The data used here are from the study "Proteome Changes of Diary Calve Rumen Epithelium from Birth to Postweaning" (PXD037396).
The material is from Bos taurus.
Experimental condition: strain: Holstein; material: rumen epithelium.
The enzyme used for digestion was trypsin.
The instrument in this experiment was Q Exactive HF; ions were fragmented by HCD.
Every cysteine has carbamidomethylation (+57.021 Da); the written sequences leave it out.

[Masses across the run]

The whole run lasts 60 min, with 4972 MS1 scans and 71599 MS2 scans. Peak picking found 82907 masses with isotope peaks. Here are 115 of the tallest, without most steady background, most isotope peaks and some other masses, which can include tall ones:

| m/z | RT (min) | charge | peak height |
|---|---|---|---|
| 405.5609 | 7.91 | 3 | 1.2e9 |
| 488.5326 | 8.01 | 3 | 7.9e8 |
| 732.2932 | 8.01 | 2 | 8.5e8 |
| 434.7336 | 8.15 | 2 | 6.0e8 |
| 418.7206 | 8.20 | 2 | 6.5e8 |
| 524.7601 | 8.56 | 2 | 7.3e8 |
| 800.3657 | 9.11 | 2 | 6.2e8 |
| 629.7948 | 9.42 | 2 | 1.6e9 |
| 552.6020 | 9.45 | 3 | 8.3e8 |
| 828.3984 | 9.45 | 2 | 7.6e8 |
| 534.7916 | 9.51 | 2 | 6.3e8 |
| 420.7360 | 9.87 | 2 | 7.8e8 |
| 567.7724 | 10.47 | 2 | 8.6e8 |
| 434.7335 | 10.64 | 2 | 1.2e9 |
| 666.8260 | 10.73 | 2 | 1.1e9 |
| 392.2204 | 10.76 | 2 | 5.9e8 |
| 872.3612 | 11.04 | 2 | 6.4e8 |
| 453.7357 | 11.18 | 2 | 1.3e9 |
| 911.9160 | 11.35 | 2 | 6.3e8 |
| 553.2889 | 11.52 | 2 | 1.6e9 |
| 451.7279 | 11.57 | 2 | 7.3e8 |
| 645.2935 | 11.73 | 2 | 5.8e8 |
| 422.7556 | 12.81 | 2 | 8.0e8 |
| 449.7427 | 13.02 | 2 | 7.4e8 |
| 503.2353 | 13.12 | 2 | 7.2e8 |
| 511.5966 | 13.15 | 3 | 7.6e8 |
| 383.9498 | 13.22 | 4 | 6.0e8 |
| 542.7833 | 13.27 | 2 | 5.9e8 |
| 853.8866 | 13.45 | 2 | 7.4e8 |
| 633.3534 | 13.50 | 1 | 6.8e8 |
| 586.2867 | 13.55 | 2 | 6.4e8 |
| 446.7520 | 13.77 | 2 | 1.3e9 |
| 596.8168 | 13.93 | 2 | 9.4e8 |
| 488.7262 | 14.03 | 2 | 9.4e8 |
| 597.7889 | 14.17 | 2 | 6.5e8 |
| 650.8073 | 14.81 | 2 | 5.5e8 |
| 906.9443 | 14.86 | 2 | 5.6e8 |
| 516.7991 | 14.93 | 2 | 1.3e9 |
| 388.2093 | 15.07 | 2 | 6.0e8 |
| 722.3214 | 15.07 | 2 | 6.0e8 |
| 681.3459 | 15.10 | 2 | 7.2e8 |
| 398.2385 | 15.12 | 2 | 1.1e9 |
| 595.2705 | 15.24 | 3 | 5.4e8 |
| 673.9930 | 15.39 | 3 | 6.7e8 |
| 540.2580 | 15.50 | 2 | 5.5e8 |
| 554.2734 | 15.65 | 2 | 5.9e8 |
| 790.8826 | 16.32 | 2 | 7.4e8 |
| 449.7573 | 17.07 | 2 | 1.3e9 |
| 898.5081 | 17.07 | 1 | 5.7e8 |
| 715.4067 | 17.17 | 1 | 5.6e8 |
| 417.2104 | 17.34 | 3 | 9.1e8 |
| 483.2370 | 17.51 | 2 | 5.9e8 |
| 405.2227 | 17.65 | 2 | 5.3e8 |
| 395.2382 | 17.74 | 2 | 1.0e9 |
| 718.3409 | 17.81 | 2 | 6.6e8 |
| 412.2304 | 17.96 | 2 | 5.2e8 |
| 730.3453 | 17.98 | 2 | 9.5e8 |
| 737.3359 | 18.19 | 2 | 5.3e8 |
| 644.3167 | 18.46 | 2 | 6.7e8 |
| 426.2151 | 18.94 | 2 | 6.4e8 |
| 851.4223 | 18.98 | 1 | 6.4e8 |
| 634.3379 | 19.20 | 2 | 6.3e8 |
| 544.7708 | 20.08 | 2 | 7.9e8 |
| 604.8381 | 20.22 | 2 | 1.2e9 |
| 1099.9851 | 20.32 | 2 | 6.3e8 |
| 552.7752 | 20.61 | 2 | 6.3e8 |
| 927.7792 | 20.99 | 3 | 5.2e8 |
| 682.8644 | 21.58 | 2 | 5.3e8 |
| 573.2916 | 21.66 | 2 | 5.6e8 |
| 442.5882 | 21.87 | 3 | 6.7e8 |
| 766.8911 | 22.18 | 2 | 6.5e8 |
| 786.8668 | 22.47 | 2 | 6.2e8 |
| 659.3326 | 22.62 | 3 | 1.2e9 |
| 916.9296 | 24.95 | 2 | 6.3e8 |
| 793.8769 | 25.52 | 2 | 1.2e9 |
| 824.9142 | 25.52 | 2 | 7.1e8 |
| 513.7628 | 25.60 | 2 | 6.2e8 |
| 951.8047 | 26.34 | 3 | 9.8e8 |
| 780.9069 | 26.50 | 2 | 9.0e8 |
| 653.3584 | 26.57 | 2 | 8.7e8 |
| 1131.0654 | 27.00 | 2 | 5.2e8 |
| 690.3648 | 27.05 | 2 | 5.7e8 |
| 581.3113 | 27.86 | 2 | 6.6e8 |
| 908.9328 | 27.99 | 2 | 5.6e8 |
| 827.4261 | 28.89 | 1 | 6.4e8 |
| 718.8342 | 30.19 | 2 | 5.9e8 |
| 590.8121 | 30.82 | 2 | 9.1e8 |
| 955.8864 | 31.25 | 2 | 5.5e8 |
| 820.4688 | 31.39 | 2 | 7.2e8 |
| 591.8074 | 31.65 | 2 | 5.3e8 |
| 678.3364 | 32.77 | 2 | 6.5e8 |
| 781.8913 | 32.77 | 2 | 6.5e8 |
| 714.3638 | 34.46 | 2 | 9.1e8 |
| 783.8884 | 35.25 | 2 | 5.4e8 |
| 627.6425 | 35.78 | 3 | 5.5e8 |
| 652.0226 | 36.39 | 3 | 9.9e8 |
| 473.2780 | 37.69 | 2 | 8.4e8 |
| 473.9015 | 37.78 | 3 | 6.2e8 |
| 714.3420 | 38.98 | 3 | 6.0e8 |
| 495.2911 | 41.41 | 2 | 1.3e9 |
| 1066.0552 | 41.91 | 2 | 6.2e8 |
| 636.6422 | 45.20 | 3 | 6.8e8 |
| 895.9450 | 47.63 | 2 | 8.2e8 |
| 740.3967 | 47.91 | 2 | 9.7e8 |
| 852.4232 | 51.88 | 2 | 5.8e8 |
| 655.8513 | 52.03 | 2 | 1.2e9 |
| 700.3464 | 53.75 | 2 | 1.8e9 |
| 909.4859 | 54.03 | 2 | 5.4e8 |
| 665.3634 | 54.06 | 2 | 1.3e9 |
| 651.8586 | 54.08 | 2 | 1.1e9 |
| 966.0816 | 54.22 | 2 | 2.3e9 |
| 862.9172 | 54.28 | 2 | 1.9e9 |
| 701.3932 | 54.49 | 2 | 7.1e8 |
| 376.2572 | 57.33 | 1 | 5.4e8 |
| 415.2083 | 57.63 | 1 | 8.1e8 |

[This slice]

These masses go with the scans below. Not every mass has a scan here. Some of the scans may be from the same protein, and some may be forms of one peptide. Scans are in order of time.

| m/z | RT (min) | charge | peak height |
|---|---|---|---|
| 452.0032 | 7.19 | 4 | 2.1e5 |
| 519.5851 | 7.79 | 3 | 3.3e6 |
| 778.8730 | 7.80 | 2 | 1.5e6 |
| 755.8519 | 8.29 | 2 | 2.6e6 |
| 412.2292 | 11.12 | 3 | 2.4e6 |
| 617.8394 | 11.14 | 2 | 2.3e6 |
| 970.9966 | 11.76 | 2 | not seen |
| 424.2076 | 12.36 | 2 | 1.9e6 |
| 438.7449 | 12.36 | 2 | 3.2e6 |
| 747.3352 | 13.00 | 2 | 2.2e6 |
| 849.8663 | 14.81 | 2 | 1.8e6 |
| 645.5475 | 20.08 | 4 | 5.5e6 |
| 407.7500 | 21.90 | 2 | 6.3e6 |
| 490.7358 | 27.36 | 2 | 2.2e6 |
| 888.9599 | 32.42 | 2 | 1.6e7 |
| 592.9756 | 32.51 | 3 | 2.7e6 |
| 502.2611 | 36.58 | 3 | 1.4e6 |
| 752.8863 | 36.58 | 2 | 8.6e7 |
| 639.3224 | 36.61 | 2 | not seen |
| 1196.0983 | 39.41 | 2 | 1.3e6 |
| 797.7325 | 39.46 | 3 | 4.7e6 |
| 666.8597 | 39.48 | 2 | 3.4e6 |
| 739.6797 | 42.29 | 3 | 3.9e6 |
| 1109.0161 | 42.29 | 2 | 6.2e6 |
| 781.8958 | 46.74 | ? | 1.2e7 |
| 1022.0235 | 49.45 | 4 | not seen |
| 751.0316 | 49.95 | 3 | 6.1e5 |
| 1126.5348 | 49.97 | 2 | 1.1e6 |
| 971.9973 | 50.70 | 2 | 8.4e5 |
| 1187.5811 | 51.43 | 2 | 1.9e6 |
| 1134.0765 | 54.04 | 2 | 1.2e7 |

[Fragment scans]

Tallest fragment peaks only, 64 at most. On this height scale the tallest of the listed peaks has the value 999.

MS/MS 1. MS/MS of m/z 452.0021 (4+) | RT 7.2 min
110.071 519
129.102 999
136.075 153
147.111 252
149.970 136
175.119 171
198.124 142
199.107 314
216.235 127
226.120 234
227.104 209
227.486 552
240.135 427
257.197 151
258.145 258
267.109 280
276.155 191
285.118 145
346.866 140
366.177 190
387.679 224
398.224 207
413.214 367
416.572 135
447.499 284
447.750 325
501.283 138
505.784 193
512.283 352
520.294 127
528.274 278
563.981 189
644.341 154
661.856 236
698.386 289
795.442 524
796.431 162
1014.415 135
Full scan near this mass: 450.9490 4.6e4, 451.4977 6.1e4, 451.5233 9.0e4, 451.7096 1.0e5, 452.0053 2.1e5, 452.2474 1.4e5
Peak annotations:
m/z 147.11: y1 +K
m/z 276.16: y2 +E
m/z 413.21: y3 +H
m/z 512.28: y4 +V
m/z 698.39: y6 +SV
m/z 661.86: y12 2+
m/z 227.10: b2 +PE
m/z 795.44: b7
m/z 398.22: b7 2+
m/z 505.78: b9 2+ +SK
m/z 129.10: y1-H2O
m/z 258.15: y2-H2O
m/z 199.11: a2
m/z 447.50: precursor-H2O 4+
m/z 447.75: precursor-NH3 4+
m/z 198.12: internal-PQ-CO
m/z 226.12: internal-PQ
m/z 257.20: internal-KK
m/z 267.11: internal-HE
m/z 366.18: internal-VHE
m/z 528.27: internal-PQSSK
m/z 110.07: H immonium
Possible sequences:
1) PEKKPQSSKPSVVHEK - very strong, 99%

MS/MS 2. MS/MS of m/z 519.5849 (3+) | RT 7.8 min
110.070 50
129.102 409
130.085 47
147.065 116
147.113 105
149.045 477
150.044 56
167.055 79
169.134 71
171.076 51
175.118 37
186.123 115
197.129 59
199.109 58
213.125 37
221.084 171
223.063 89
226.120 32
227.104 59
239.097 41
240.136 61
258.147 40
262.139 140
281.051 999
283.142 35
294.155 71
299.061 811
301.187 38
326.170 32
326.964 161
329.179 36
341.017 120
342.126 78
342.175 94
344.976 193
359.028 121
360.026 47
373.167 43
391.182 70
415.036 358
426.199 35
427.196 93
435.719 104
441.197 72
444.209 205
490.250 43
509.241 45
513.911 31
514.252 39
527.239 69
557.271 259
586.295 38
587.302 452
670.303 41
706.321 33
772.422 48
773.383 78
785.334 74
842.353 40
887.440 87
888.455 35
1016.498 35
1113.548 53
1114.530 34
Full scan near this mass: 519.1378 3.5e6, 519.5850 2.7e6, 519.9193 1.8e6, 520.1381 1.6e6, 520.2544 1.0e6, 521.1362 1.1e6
Peak annotations:
m/z 147.11: y1 +K
m/z 262.14: y2 +D
m/z 391.18: y3 +E
m/z 490.25: y4 +V
m/z 587.30: y5 +P
m/z 294.16: y5 2+
m/z 772.42: y7 +GK
m/z 887.44: y8 +D
m/z 1016.50: y9 +E
m/z 1113.55: y10 +P
m/z 557.27: y10 2+
m/z 258.15: b2 +KE
m/z 329.18: b3 +A
m/z 444.21: b4 +D
m/z 670.30: b6 +PE
m/z 785.33: b7 +D
m/z 842.35: b8 +G
m/z 129.10: y1-H2O
m/z 130.09: y1-NH3
m/z 373.17: y3-H2O
m/z 435.72: y8-NH3 2+
m/z 706.32: y13-NH3 2+
m/z 240.14: b2-H2O
m/z 426.20: b4-H2O
m/z 301.19: a3
m/z 513.91: precursor-NH3 3+
m/z 326.17: internal-PVE
m/z 342.13: internal-DPE
m/z 441.20: internal-PVED
Possible sequences:
1) KEADPEDGKPVEDK - very strong, 99%

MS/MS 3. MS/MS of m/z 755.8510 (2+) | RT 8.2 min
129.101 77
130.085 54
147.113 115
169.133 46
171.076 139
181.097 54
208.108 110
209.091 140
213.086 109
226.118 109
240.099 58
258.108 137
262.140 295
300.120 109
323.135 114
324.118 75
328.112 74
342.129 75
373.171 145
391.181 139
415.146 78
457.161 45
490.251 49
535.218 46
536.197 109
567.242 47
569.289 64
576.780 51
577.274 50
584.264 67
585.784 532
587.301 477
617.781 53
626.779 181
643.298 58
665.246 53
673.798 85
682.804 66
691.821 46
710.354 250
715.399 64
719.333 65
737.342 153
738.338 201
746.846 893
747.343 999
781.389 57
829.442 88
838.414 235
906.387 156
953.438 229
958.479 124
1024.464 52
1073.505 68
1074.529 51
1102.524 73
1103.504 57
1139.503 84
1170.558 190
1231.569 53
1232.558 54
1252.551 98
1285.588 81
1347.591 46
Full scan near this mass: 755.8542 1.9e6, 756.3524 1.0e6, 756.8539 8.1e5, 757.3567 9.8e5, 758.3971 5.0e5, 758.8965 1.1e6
Peak annotations:
m/z 147.11: y1 +K
m/z 262.14: y2 +D
m/z 391.18: y3 +E
m/z 490.25: y4 +V
m/z 587.30: y5 +P
m/z 715.40: y6 +K
m/z 829.44: y7 +N
m/z 958.48: y8 +E
m/z 1073.51: y9 +D
m/z 1170.56: y10 +P
m/z 585.78: y10 2+
m/z 1285.59: y11 +D
m/z 643.30: y11 2+
m/z 691.82: y12 2+ +P
m/z 226.12: b2 +QP
m/z 682.80: b12 2+
m/z 129.10: y1-H2O
m/z 130.09: y1-NH3
m/z 373.17: y3-H2O
m/z 569.29: y5-H2O
m/z 576.78: y10-H2O 2+
m/z 577.27: y10-NH3 2+
m/z 208.11: b2-H2O
m/z 209.09: b2-NH3
m/z 323.14: b3-H2O
m/z 324.12: b3-NH3
m/z 535.22: b5-H2O
m/z 536.20: b5-NH3
m/z 665.25: b6-NH3
m/z 906.39: b8-H2O
m/z 1102.52: b10-H2O
m/z 1103.50: b10-NH3
m/z 1231.57: b11-H2O
m/z 1232.56: b11-NH3
m/z 673.80: b12-H2O 2+
m/z 746.85: precursor-H2O 2+
m/z 747.34: precursor-NH3 2+
m/z 213.09: internal-PD
m/z 328.11: internal-DPD
m/z 342.13: internal-PDE
m/z 584.26: internal-PDENK
Possible sequences:
1) QPDPDENKPVEDK - very strong, 99%

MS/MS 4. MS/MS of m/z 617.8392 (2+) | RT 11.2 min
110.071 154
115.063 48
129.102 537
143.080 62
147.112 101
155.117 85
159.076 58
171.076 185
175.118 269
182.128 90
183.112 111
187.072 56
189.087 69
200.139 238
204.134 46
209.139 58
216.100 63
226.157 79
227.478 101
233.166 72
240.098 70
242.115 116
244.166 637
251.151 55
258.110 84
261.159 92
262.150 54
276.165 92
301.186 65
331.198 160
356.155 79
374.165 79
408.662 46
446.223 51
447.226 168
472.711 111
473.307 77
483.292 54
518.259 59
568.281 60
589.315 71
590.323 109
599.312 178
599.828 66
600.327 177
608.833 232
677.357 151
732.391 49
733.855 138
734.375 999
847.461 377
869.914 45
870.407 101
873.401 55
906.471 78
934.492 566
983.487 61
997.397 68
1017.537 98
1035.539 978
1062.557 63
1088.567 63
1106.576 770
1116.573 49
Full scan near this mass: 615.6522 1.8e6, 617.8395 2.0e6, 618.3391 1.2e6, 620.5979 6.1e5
Peak annotations:
m/z 175.12: y1 +R
m/z 262.15: y2 +S
m/z 590.32: y5 +SQL
m/z 677.36: y6 +S
m/z 734.38: y7 +G
m/z 847.46: y8 +L
m/z 934.49: y9 +S
m/z 1035.54: y10 +T
m/z 1106.58: y11 +A
m/z 200.14: b2 +KA
m/z 301.19: b3 +T
m/z 732.39: b8
m/z 1017.54: y10-H2O
m/z 1088.57: y11-H2O
m/z 182.13: b2-H2O
m/z 183.11: b2-NH3
m/z 483.29: b5-H2O
m/z 608.83: precursor-H2O 2+
m/z 171.08: internal-TS-H2O
m/z 189.09: internal-TS
Possible sequences:
1) KATSLGSSQLSR - very strong, 99%

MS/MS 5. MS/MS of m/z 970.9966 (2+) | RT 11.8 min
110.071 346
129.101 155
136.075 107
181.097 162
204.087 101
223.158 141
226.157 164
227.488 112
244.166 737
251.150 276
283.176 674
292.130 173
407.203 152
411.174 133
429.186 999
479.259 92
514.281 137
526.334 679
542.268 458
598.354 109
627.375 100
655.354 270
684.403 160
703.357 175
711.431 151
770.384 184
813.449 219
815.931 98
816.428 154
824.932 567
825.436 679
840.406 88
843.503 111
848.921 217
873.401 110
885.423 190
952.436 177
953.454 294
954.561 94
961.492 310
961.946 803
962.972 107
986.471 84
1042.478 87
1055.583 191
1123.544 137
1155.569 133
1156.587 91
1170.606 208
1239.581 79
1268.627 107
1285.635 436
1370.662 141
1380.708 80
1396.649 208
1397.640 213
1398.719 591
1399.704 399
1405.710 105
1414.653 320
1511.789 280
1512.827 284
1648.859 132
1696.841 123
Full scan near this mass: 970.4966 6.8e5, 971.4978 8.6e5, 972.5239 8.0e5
Peak annotations:
m/z 244.17: y2 +PK
m/z 526.33: y5 +PGK
m/z 627.38: y6 +T
m/z 684.40: y7 +G
m/z 813.45: y8 +E
m/z 1055.58: y10 +NK
m/z 1170.61: y11 +D
m/z 1285.64: y12 +D
m/z 1398.72: y13 +L
m/z 1511.79: y14 +L
m/z 1648.86: y15 +H
m/z 824.93: y15 2+
m/z 292.13: b2 +YQ
m/z 429.19: b3 +H
m/z 542.27: b4 +L
m/z 655.35: b5 +L
m/z 770.38: b6 +D
m/z 885.42: b7 +D
m/z 1414.65: b12
m/z 1696.84: b15 +PGK
m/z 848.92: b15 2+
m/z 129.10: y1-H2O
m/z 1268.63: y12-NH3
m/z 1380.71: y13-H2O
m/z 815.93: y15-H2O 2+
m/z 816.43: y15-NH3 2+
m/z 411.17: b3-H2O
m/z 1239.58: b10-NH3
m/z 1396.65: b12-H2O
m/z 1397.64: b12-NH3
m/z 840.41: b15-NH3 2+
m/z 961.49: precursor-H2O 2+
m/z 251.15: internal-HL
m/z 283.18: internal-PGK
m/z 479.26: internal-HLLD
m/z 110.07: H immonium
m/z 136.08: Y immonium
m/z 825.44: y15 2+ isotope
Possible sequences:
1) YQHLLDDNKEGTPGKPK as its M+1 isotope - very strong, 99%

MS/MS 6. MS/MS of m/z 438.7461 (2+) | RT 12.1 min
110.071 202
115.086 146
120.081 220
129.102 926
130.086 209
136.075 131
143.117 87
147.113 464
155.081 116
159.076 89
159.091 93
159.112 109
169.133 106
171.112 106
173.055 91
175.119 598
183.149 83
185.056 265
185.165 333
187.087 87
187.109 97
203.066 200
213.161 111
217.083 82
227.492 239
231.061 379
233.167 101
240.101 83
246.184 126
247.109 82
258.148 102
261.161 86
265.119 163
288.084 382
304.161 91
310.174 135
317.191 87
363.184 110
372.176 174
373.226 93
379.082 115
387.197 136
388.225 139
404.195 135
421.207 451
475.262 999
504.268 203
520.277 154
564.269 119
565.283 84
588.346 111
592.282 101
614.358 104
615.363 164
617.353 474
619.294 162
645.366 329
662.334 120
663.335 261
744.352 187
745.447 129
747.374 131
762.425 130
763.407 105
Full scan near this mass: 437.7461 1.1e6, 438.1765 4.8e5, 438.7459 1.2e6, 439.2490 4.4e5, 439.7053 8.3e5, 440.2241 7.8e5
Peak annotations:
m/z 147.11: y1 +K
m/z 246.18: y2 +V
m/z 504.27: y4 +EE
m/z 617.35: y5 +I
m/z 745.45: y6 +K
m/z 373.23: b3 +MKI
m/z 129.10: y1-H2O
m/z 130.09: y1-NH3
Possible sequences:
1) MKIEEVK - strong, 90%

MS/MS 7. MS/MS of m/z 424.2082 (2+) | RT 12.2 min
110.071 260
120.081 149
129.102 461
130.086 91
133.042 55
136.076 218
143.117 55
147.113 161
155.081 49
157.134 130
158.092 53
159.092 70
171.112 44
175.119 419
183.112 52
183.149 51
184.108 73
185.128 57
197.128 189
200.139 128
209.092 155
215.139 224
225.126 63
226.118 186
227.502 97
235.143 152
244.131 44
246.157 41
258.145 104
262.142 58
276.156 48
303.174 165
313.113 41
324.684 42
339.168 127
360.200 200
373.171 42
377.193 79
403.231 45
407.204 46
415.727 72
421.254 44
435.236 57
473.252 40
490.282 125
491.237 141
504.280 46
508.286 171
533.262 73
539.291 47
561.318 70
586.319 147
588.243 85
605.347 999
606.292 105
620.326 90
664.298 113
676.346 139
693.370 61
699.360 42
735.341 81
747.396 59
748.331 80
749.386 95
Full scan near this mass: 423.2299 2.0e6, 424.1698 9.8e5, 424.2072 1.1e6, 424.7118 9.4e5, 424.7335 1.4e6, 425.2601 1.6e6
Peak annotations:
m/z 175.12: y1 +R
m/z 246.16: y2 +A
m/z 377.19: y3 +M
m/z 490.28: y4 +I
m/z 561.32: y5 +A
m/z 676.35: y6 +D
m/z 158.09: y1-NH3
m/z 473.25: y4-NH3
Possible sequences:
1) GNDAIMAR - strong, 90%

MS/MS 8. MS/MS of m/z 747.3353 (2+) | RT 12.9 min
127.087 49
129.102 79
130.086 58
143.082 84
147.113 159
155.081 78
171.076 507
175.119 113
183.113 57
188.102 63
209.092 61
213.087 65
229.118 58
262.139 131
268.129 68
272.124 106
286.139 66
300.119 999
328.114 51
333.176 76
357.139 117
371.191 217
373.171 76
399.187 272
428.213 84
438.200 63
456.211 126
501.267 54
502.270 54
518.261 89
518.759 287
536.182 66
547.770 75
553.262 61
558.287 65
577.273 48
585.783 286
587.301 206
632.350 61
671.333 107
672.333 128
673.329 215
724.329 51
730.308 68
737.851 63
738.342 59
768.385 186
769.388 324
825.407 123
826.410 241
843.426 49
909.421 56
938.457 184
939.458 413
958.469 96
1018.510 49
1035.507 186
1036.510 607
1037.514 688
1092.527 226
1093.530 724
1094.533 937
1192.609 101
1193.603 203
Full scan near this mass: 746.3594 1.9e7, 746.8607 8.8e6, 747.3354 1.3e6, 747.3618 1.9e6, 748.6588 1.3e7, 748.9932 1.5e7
Compared with scan 3, this peptide measures about 17.03 Da lighter. The peaks in common include scan 3's y1, y2, y5 and y10 2+. Shifted by that mass: scan 3's b2 to 209.09.
Peak annotations:
m/z 147.11: y1 +K
m/z 262.14: y2 +D
m/z 587.30: y5 +PVE
m/z 585.78: y10 2+
m/z 209.09: b2 +(-17.03)-QP
m/z 129.10: y1-H2O
m/z 130.09: y1-NH3
m/z 373.17: y3-H2O
m/z 577.27: y10-NH3 2+
m/z 738.34: precursor-H2O 2+
Possible sequences:
1) (-17.03)-QPDPDENKPVEDK - strong, 90%

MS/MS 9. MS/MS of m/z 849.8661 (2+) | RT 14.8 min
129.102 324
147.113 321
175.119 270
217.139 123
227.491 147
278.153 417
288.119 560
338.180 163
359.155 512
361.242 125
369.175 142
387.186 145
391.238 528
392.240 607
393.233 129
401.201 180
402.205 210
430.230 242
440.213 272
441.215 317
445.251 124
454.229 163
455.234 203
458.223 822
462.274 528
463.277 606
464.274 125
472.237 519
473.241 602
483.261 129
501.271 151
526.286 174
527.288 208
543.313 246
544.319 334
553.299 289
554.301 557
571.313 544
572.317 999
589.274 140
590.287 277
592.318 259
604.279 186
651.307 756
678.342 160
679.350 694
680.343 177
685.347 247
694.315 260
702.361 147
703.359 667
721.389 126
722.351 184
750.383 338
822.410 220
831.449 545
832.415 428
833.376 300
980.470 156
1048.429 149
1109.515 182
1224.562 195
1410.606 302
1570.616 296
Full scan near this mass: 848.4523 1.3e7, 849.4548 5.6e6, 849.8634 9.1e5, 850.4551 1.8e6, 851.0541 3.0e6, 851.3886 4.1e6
Peak annotations:
m/z 175.12: y1 +R
m/z 338.18: y2 +Y
m/z 651.31: y5 +PSE
m/z 750.38: y6 +V
m/z 980.47: y8 +ET
m/z 1109.52: y9 +E
m/z 1224.56: y10 +D
m/z 1410.61: y12 +GE
m/z 1570.62: y13 +C
m/z 1048.43: b9
Possible sequences:
1) KCGEDEETVPSEYR - strong, 90%

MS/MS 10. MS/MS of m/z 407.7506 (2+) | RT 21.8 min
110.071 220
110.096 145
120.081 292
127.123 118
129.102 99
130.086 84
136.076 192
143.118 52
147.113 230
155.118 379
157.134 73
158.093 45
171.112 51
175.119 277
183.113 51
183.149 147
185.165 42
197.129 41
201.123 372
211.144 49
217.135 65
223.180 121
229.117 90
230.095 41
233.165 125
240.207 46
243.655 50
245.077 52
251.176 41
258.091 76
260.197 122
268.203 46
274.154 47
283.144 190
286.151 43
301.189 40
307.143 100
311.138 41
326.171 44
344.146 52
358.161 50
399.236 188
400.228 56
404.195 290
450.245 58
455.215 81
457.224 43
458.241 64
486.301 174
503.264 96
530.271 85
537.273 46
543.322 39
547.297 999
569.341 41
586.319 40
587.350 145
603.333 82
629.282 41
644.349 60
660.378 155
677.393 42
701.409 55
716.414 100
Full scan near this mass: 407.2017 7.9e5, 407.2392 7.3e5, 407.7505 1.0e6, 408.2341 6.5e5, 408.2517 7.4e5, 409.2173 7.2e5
Peak annotations:
m/z 147.11: y1 +K
m/z 260.20: y2 +I
m/z 486.30: y4 +EP
m/z 543.32: y5 +G
m/z 129.10: y1-H2O
m/z 130.09: y1-NH3
m/z 183.11: b2-NH3
m/z 537.27: b6-NH3
Possible sequences:
1) KAAGEPIK as its M+1 isotope - weak, 40%
2) another sequence or form - weak, 60%

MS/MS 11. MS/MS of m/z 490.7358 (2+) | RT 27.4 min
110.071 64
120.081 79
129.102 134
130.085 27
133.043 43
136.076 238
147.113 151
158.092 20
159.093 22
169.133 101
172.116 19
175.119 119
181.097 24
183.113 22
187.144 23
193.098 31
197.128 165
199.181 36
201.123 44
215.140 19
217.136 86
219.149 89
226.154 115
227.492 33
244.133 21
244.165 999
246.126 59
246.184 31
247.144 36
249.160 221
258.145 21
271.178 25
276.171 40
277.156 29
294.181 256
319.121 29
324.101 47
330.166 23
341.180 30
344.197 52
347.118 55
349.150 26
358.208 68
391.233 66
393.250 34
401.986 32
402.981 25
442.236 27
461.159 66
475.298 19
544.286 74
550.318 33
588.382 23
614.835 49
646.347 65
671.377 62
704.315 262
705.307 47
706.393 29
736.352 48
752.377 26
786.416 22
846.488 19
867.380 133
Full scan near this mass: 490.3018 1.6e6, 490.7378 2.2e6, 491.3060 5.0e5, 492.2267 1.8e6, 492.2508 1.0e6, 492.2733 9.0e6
Peak annotations:
m/z 147.11: y1 +K
m/z 244.17: y2 +P
m/z 358.21: y3 +N
m/z 544.29: y4 +W
m/z 704.32: y5 +C
m/z 867.38: y6 +Y
m/z 277.16: b2 +LY
m/z 129.10: y1-H2O
m/z 130.09: y1-NH3
m/z 226.15: y2-H2O
m/z 341.18: y3-NH3
m/z 249.16: a2
m/z 319.12: internal-CW-CO
m/z 324.10: internal-YC
m/z 347.12: internal-CW
m/z 461.16: internal-CWN
m/z 133.04: C(cam) immonium
m/z 136.08: Y immonium
m/z 159.09: W immonium
Possible sequences:
1) LYCWNPK - very strong, 99%

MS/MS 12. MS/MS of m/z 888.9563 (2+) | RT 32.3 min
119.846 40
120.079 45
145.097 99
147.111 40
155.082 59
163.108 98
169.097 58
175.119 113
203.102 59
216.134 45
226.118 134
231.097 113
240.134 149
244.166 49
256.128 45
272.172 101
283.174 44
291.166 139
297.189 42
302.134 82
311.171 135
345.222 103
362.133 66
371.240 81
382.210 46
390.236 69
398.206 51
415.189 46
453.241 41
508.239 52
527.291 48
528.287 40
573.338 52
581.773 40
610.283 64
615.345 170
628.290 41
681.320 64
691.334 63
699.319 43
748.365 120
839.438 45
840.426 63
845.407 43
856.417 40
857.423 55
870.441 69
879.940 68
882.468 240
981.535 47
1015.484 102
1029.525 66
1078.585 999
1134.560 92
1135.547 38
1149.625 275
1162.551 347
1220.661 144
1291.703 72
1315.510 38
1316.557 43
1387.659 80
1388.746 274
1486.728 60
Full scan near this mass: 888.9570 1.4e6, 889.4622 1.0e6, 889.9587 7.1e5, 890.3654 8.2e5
Peak annotations:
m/z 175.12: y1 +R
m/z 272.17: y2 +P
m/z 371.24: y3 +V
m/z 882.47: y8
m/z 981.54: y9 +V
m/z 1078.59: y10 +P
m/z 1149.63: y11 +A
m/z 1220.66: y12 +A
m/z 1291.70: y13 +A
m/z 1388.75: y14 +P
m/z 231.10: b2 +TE
m/z 302.13: b3 +A
m/z 628.29: b7
m/z 610.28: b7-H2O
m/z 681.32: b8-H2O
m/z 203.10: a2
m/z 169.10: internal-PA
m/z 240.13: internal-PAA
m/z 256.13: internal-ASP
m/z 311.17: internal-PAAA
Possible sequences:
1) TEASPAAAPVPVAEDVPR - very strong, 99%

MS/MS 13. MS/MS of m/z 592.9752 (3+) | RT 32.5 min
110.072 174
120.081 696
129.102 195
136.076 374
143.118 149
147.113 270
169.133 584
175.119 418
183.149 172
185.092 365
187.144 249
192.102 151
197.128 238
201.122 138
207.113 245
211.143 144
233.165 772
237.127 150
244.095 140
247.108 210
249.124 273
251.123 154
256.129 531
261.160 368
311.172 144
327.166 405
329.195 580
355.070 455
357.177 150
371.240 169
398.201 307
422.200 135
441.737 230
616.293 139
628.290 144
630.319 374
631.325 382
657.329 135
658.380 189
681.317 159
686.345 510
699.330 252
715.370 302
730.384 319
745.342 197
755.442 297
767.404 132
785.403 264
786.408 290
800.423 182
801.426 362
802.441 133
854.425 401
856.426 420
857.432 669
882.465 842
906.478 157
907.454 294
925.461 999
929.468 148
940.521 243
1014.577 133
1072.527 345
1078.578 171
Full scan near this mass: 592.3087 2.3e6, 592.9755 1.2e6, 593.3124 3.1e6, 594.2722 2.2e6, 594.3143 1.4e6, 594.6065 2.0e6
The same neutral mass as scan 12, at another charge and at about the same time. Shared peaks include that scan's b7, y1, y3, y8 and y10.
Peak annotations:
m/z 175.12: y1 +R
m/z 371.24: y3 +VP
m/z 686.35: y6 +AED
m/z 785.40: y7 +V
m/z 882.47: y8 +P
m/z 441.74: y8 2+
m/z 1078.58: y10 +PV
m/z 628.29: b7
m/z 699.33: b8 +A
m/z 767.40: y7-H2O
m/z 681.32: b8-H2O
Possible sequences:
1) TEASPAAAPVPVAEDVPR - strong, 90%

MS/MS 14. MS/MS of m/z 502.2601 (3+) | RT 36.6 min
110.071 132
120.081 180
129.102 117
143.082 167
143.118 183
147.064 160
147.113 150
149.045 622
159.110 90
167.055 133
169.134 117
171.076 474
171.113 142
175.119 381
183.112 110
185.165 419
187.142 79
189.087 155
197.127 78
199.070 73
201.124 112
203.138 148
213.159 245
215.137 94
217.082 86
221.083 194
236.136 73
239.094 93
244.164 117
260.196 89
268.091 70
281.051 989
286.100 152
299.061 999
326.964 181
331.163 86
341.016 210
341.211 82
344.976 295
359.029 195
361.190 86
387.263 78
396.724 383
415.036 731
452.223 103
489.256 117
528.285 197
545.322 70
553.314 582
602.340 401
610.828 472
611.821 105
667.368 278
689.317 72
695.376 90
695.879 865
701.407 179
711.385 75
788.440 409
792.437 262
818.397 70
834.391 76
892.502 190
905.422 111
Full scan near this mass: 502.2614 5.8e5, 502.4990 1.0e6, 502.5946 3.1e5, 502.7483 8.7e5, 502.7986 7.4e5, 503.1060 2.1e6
Peak annotations:
m/z 147.11: y1 +K
m/z 260.20: y2 +L
m/z 545.32: y5 +VDA
m/z 834.39: y7 +CE
m/z 129.10: y1-H2O
Possible sequences:
1) QVQTLTCEVDALK - strong, 90%

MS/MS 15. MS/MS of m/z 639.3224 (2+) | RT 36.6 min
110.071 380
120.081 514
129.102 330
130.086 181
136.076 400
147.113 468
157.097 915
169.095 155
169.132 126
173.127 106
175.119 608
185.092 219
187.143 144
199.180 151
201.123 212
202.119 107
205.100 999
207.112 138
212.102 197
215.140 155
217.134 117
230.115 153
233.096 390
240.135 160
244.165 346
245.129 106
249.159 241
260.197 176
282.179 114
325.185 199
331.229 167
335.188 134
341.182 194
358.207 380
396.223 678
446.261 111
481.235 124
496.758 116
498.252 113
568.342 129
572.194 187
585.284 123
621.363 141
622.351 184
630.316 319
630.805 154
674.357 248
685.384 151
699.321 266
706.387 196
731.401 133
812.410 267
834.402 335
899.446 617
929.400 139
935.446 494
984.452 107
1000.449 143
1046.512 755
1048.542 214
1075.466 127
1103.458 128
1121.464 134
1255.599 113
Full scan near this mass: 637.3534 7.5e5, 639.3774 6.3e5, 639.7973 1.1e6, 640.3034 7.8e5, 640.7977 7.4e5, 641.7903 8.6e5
Relative to scan 14, this peptide measures about 227.13 Da lighter. The peaks in common include that scan's y1, y2 and y7.
Peak annotations:
m/z 147.11: y1 +K
m/z 260.20: y2 +L
m/z 331.23: y3 +A
m/z 446.26: y4 +D
m/z 834.40: y7 +CEV
m/z 935.45: y8 +T
m/z 1048.54: y9 +L
m/z 230.12: b2 +QT
m/z 129.10: y1-H2O
m/z 130.09: y1-NH3
m/z 212.10: b2-H2O
m/z 325.19: b3-H2O
m/z 929.40: b8-H2O
m/z 1000.45: b9-H2O
m/z 202.12: a2
m/z 630.32: precursor-H2O 2+
m/z 630.81: precursor-NH3 2+
Possible sequences:
1) QTLTCEVDALK - very strong, 99%

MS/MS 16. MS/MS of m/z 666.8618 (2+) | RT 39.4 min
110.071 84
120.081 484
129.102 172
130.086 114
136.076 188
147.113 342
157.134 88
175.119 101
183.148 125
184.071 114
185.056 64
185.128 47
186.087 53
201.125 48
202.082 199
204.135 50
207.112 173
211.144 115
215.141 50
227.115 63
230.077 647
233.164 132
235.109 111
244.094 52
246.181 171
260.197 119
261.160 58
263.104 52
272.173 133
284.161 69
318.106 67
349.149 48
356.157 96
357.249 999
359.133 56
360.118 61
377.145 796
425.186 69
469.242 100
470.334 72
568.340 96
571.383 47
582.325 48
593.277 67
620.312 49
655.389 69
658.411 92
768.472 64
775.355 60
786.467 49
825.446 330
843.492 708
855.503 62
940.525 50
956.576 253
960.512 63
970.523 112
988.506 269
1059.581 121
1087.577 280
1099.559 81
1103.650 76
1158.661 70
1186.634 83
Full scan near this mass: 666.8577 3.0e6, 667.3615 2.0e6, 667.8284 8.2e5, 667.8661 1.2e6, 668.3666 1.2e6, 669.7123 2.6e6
Peak annotations:
m/z 147.11: y1 +K
m/z 260.20: y2 +L
m/z 357.25: y3 +P
m/z 470.33: y4 +I
m/z 571.38: y5 +T
m/z 658.41: y6 +S
m/z 786.47: y7 +Q
m/z 843.49: y8 +G
m/z 956.58: y9 +I
m/z 1103.65: y10 +F
m/z 230.08: b2 +ND
m/z 377.15: b3 +F
m/z 129.10: y1-H2O
m/z 130.09: y1-NH3
m/z 359.13: b3-H2O
m/z 360.12: b3-NH3
m/z 202.08: a2
m/z 349.15: a3
m/z 183.15: internal-IP-CO
m/z 186.09: internal-GQ
m/z 211.14: internal-IP
m/z 215.14: internal-TI
m/z 233.16: internal-FI-CO
m/z 235.11: internal-DF-CO
m/z 261.16: internal-FI
m/z 263.10: internal-DF
m/z 120.08: F immonium
Possible sequences:
1) NDFIGQSTIPLK - very strong, 99%

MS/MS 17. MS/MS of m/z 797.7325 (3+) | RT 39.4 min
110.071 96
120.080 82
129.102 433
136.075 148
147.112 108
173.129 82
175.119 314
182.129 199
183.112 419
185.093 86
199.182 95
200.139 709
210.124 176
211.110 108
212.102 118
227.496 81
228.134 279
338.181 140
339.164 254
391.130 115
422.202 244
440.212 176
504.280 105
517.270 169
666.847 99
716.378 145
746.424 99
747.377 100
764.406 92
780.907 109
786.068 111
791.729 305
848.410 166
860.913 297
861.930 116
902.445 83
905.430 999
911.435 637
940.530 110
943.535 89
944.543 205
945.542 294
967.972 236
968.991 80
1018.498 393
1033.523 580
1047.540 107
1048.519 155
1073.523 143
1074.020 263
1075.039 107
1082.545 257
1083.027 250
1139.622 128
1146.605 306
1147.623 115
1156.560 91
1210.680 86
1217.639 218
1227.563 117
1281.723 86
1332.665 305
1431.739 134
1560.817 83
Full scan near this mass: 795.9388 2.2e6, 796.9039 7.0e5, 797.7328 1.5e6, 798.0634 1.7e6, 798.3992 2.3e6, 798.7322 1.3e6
Compared with scan 14, this peptide measures about 886.42 Da heavier. Shifted by that mass: that scan's y1 to 1033.52 (y9 here), y2 to 1146.61 (y10 here), y5 to 1431.74 (y13 here).
Peak annotations:
m/z 175.12: y1 +R
m/z 504.28: y4 +SLE
m/z 747.38: y6 +NE
m/z 848.41: y7 +T
m/z 905.43: y8 +G
m/z 1033.52: y9 +K
m/z 517.27: y9 2+
m/z 1146.61: y10 +L
m/z 1217.64: y11 +A
m/z 1332.67: y12 +D
m/z 666.85: y12 2+
m/z 1431.74: y13 +V
m/z 716.38: y13 2+
m/z 1560.82: y14 +E
m/z 780.91: y14 2+
m/z 860.91: y15 2+ +C
m/z 911.44: y16 2+ +T
m/z 967.97: y17 2+ +L
m/z 1018.50: y18 2+ +T
m/z 1082.55: y19 2+ +Q
m/z 228.13: b2 +QV
m/z 902.45: y16-H2O 2+
m/z 1073.52: y19-H2O 2+
m/z 1074.02: y19-NH3 2+
m/z 210.12: b2-H2O
m/z 211.11: b2-NH3
m/z 338.18: b3-H2O
m/z 339.16: b3-NH3
m/z 440.21: b4-NH3
m/z 1227.56: b11-H2O
m/z 200.14: a2
m/z 791.73: precursor-H2O 3+
m/z 391.13: internal-TCE
Possible sequences:
1) QVQTLTCEVDALKGTNESLER - very strong, 99%

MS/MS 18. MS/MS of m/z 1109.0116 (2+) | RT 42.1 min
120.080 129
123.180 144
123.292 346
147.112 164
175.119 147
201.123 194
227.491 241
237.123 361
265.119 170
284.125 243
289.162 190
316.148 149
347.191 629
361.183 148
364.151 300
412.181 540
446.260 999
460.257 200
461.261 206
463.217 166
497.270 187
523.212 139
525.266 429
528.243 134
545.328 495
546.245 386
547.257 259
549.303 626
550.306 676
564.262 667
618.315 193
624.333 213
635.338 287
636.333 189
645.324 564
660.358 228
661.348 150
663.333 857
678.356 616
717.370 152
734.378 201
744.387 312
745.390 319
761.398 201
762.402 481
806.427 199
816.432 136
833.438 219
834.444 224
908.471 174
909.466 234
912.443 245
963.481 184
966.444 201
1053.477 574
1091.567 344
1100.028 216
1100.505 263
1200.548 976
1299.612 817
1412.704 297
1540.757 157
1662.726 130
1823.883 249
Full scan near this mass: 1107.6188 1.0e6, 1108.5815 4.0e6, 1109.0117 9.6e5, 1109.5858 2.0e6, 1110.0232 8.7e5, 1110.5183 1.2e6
Peak annotations:
m/z 175.12: y1 +R
m/z 678.36: y6
m/z 806.43: y7 +Q
m/z 966.44: y8 +C
m/z 1053.48: y9 +S
m/z 1200.55: y10 +F
m/z 1299.61: y11 +V
m/z 1412.70: y12 +I
m/z 1540.76: y13 +Q
m/z 1823.88: y16 +PGE
m/z 912.44: y16 2+
m/z 265.12: b2 +TY
m/z 660.36: y6-H2O
m/z 237.12: a2
m/z 1100.03: precursor-H2O 2+
m/z 1100.51: precursor-NH3 2+
m/z 284.13: internal-EPG
m/z 412.18: internal-PGEQ
m/z 525.27: internal-PGEQI
m/z 624.33: internal-PGEQIV
m/z 120.08: F immonium
Possible sequences:
1) TYEPGEQIVFSCQPGYVSR - very strong, 99%

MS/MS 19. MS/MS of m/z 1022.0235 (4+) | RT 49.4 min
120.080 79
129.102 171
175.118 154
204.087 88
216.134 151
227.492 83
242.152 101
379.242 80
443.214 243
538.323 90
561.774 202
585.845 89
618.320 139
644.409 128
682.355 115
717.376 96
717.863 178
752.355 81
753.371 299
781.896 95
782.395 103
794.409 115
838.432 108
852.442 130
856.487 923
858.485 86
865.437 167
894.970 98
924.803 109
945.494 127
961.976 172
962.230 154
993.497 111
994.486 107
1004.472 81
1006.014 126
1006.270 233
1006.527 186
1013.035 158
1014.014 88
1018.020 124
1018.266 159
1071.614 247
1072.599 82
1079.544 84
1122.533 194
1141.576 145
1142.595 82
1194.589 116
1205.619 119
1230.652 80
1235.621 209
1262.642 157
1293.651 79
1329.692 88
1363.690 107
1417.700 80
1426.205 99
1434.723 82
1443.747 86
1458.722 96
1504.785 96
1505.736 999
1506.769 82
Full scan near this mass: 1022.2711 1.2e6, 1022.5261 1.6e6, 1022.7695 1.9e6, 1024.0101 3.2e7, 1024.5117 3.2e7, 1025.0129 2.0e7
Peak annotations:
m/z 175.12: y1 +R
m/z 644.41: y6
m/z 856.49: y8 +PD
m/z 1071.61: y10 +SK
m/z 585.85: y11 2+ +V
m/z 894.97: y16 2+
m/z 1013.04: y18 2+ +HV
m/z 1141.58: y20 2+ +EQ
m/z 1205.62: y21 2+ +Q
m/z 379.24: b3 +KLH
m/z 752.36: b6 +DEE
m/z 865.44: b7 +I
m/z 993.50: b8 +Q
m/z 1122.53: b9 +E
m/z 561.77: b9 2+
m/z 1235.62: b10 +L
m/z 618.32: b10 2+
m/z 1363.69: b11 +Q
m/z 682.36: b11 2+
m/z 1434.72: b12 +A
m/z 717.86: b12 2+
m/z 781.90: b13 2+ +Q
m/z 838.43: b14 2+ +I
m/z 1417.70: b12-NH3
m/z 1006.01: precursor-CH4SO 4+
m/z 216.13: internal-SK
m/z 242.15: internal-IQ
m/z 782.40: b13 2+ isotope
m/z 1006.27: precursor-CH4SO 4+ isotope
m/z 1006.53: precursor-CH4SO 4+ 2nd isotope
Possible sequences:
1) KLHDEEIQELQAQIQEQHVQIDM(+15.99)DVSKPDLTAALR - very strong, 99%

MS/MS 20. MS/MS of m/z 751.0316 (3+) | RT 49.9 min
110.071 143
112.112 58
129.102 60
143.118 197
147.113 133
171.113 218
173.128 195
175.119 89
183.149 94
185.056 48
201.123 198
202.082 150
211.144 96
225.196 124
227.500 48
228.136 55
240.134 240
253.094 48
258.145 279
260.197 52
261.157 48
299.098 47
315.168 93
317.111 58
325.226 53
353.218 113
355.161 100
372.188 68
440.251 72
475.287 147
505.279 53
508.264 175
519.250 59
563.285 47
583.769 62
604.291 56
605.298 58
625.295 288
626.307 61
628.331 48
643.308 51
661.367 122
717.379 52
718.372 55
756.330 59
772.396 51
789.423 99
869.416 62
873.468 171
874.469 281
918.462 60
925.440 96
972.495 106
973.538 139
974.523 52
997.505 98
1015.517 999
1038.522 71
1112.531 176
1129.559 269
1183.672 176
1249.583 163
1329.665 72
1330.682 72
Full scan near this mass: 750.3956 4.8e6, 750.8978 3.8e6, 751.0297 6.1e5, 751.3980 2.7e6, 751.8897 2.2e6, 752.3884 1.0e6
Peak annotations:
m/z 147.11: y1 +K
m/z 643.31: y5
m/z 519.25: b9 2+
m/z 583.77: b10 2+ +E
m/z 129.10: y1-H2O
m/z 201.12: y2-NH3
m/z 315.17: y3-H2O
m/z 625.30: y5-H2O
m/z 869.42: b15-H2O 2+
m/z 258.15: a3
m/z 110.07: H immonium
Possible sequences:
1) DGIEKEHVEEISELFYDAK - weak, 60%
2) another sequence or form - weak, 40%

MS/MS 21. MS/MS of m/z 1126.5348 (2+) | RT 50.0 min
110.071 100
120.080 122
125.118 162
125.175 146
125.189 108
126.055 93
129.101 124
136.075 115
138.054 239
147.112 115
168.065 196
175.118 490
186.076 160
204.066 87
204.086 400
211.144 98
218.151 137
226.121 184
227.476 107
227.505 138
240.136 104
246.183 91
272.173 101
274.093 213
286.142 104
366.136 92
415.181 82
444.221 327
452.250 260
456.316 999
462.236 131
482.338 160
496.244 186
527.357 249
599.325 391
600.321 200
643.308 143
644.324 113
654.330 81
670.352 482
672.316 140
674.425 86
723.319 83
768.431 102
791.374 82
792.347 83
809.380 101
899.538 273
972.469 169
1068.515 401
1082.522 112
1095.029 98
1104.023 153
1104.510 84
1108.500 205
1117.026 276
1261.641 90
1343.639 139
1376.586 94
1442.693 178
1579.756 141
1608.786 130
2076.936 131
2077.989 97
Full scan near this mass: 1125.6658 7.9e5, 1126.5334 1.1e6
Peak annotations:
m/z 147.11: y1 +K
m/z 218.15: y2 +A
m/z 496.24: y4 +YD
m/z 643.31: y5 +F
m/z 972.47: y8 +SEL
m/z 1343.64: y11 +EEI
m/z 1442.69: y12 +V
m/z 1579.76: y13 +H
m/z 1068.52: y18 2+
m/z 286.14: b3 +DGI
m/z 415.18: b4 +E
m/z 672.32: b6 +KE
m/z 809.38: b7 +H
m/z 1608.79: b14
m/z 129.10: y1-H2O
m/z 791.37: b7-H2O
m/z 792.35: b7-NH3
m/z 644.32: a6
m/z 1117.03: precursor-H2O 2+
m/z 110.07: H immonium
m/z 120.08: F immonium
m/z 136.08: Y immonium
Possible sequences:
1) DGIEKEHVEEISELFYDAK as its M+1 isotope - very strong, 99%

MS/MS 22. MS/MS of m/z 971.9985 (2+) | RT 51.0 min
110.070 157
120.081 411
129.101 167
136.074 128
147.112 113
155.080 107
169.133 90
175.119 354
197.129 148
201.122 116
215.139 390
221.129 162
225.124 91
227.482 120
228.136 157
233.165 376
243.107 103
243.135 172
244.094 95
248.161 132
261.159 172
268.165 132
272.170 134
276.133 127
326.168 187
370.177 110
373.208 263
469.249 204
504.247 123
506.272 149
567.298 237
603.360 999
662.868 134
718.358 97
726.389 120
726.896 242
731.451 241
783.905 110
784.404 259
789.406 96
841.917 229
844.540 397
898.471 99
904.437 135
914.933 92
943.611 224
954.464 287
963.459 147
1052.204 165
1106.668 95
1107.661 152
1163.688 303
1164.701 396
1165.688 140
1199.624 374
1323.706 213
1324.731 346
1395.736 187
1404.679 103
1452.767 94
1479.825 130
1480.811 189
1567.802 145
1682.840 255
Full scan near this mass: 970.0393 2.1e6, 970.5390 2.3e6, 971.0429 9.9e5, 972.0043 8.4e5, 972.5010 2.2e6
Peak annotations:
m/z 175.12: y1 +R
m/z 603.36: y5
m/z 731.45: y6 +K
m/z 844.54: y7 +L
m/z 943.61: y8 +V
m/z 1106.67: y9 +Y
m/z 1163.69: y10 +G
m/z 1323.71: y11 +C
m/z 726.39: y13 2+ +GA
m/z 783.91: y14 2+ +N(+0.98)
m/z 261.16: b2 +FL
m/z 233.17: a2
m/z 244.09: internal-N(+0.98)GA
m/z 120.08: F immonium
m/z 136.07: Y immonium
m/z 726.90: y13 2+ isotope
m/z 784.40: y14 2+ isotope
m/z 1164.70: y10 isotope
Possible sequences:
1) FLDN(+0.98)GACGYVLKPAFLR as its M+1 isotope - strong, 90%

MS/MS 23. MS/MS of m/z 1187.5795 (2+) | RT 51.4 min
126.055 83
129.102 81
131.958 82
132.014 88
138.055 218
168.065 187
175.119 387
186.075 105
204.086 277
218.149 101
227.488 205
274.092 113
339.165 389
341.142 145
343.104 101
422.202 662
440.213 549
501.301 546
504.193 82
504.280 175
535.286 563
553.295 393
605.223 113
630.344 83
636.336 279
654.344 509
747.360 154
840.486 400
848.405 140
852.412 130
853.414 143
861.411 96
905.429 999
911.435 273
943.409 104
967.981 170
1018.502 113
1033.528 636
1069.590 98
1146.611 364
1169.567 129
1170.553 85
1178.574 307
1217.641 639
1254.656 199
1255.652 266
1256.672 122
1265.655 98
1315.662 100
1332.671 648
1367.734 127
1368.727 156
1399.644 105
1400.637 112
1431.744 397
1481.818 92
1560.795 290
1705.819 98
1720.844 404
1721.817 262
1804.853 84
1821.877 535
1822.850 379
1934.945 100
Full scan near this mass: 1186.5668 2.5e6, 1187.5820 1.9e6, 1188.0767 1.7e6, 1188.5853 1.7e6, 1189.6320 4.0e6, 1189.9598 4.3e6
Compared with scan 17, this peptide measures about 17.03 Da lighter. The peaks in common include that scan's y10, y11, y12, y13, y14, y16 2+, y17 2+ and y18 2+.
Peak annotations:
m/z 175.12: y1 +R
m/z 504.28: y4 +SLE
m/z 747.36: y6 +NE
m/z 848.41: y7 +T
m/z 905.43: y8 +G
m/z 1033.53: y9 +K
m/z 1146.61: y10 +L
m/z 1217.64: y11 +A
m/z 1332.67: y12 +D
m/z 1431.74: y13 +V
m/z 1560.80: y14 +E
m/z 1821.88: y16 +TC
m/z 911.44: y16 2+
m/z 1934.95: y17 +L
m/z 967.98: y17 2+
m/z 1018.50: y18 2+ +T
m/z 339.17: b3 +(-17.03)-QVQ
m/z 440.21: b4 +T
m/z 553.30: b5 +L
m/z 654.34: b6 +T
m/z 943.41: b8 +CE
m/z 1315.66: y12-NH3
m/z 1804.85: y16-NH3
m/z 422.20: b4-H2O
m/z 535.29: b5-H2O
m/z 636.34: b6-H2O
m/z 1178.57: precursor-H2O 2+
Possible sequences:
1) (-17.03)-QVQTLTCEVDALKGTNESLER - very strong, 99%

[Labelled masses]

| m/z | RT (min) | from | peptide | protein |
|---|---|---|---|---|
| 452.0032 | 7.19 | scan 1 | PEKKPQSSKPSVVHEK | Calpastatin (Q9XSX1) |
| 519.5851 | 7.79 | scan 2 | KEADPEDGKPVEDK | Calpastatin (Q9XSX1) |
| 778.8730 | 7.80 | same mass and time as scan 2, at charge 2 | KEADPEDGKPVEDK | Calpastatin (Q9XSX1) |
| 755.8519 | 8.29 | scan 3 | QPDPDENKPVEDK | Calpastatin (Q9XSX1) |
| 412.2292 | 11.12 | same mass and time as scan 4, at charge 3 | KATSLGSSQLSR | Calpastatin (Q9XSX1) |
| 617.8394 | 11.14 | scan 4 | KATSLGSSQLSR | Calpastatin (Q9XSX1) |
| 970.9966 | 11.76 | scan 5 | YQHLLDDNKEGTPGKPK as its M+1 isotope | Calpastatin (Q9XSX1) |
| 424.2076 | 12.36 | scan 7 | GNDAIMAR | ACO1 |
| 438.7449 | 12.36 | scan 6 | MKIEEVK | RUVBL1 |
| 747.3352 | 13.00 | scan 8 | (-17.03)-QPDPDENKPVEDK | Calpastatin (Q9XSX1) |
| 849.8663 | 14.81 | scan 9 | KCGEDEETVPSEYR | Calpastatin (Q9XSX1) |
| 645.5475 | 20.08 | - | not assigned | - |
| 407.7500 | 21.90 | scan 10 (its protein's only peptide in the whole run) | KAAGEPIK as its M+1 isotope (only a guess) | DNAJC2, if the peptide is right (rests on one peptide) |
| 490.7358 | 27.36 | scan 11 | LYCWNPK | ACO1 |
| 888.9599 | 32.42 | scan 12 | TEASPAAAPVPVAEDVPR | Calpastatin (Q9XSX1) |
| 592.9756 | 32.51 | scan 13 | TEASPAAAPVPVAEDVPR | Calpastatin (Q9XSX1) |
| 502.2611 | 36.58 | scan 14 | QVQTLTCEVDALK | VIM |
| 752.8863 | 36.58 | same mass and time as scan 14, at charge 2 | QVQTLTCEVDALK | VIM |
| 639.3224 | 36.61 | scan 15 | QTLTCEVDALK | VIM |
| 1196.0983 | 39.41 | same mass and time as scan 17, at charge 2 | QVQTLTCEVDALKGTNESLER | VIM |
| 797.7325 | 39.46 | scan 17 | QVQTLTCEVDALKGTNESLER | VIM |
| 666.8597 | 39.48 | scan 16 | NDFIGQSTIPLK | PLCD1 |
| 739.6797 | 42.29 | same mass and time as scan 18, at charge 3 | TYEPGEQIVFSCQPGYVSR | APOH |
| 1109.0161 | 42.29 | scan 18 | TYEPGEQIVFSCQPGYVSR | APOH |
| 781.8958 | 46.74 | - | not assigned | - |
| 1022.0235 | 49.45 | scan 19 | KLHDEEIQELQAQIQEQHVQIDM(+15.99)DVSKPDLTAALR | VIM |
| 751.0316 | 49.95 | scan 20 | DGIEKEHVEEISELFYDAK (uncertain) | RUVBL1, if the peptide is right |
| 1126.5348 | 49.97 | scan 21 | DGIEKEHVEEISELFYDAK as its M+1 isotope | RUVBL1 |
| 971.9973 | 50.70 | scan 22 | FLDN(+0.98)GACGYVLKPAFLR as its M+1 isotope | PLCD1 |
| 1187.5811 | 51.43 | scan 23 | (-17.03)-QVQTLTCEVDALKGTNESLER | VIM |
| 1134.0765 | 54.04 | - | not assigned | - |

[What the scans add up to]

- Scans 1, 2, 3, 4, 5, 8, 9, 12 and 13: 7 peptides of Calpastatin (Q9XSX1). These scans cover residues 33-44, 103-118, 398-411, 463-480, 515-528, 654-666 and 690-706 of its 786 residues.
- Scans 6 and 21: 2 peptides of RuvB-like helicase (RUVBL1, A0AAA9S0V6). These scans cover residues 1-7 and 445-463 of its 478 residues. Scan 20 may belong here too.
- Scans 7 and 11: 2 peptides of Cytoplasmic aconitate hydratase (ACO1, Q0VCU1). These scans cover residues 633-639 and 714-721 of its 889 residues.
- Scans 14, 15, 17, 19 and 23: 4 peptides of Vimentin (VIM, P48616). These scans cover residues 236-270 and 322-342 of its 466 residues.
- Scans 16 and 22: 2 peptides of 1-phosphatidylinositol 4,5-bisphosphate phosphodiesterase delta-1 (PLCD1, P10895). These scans cover residues 593-609 and 713-724 of its 756 residues.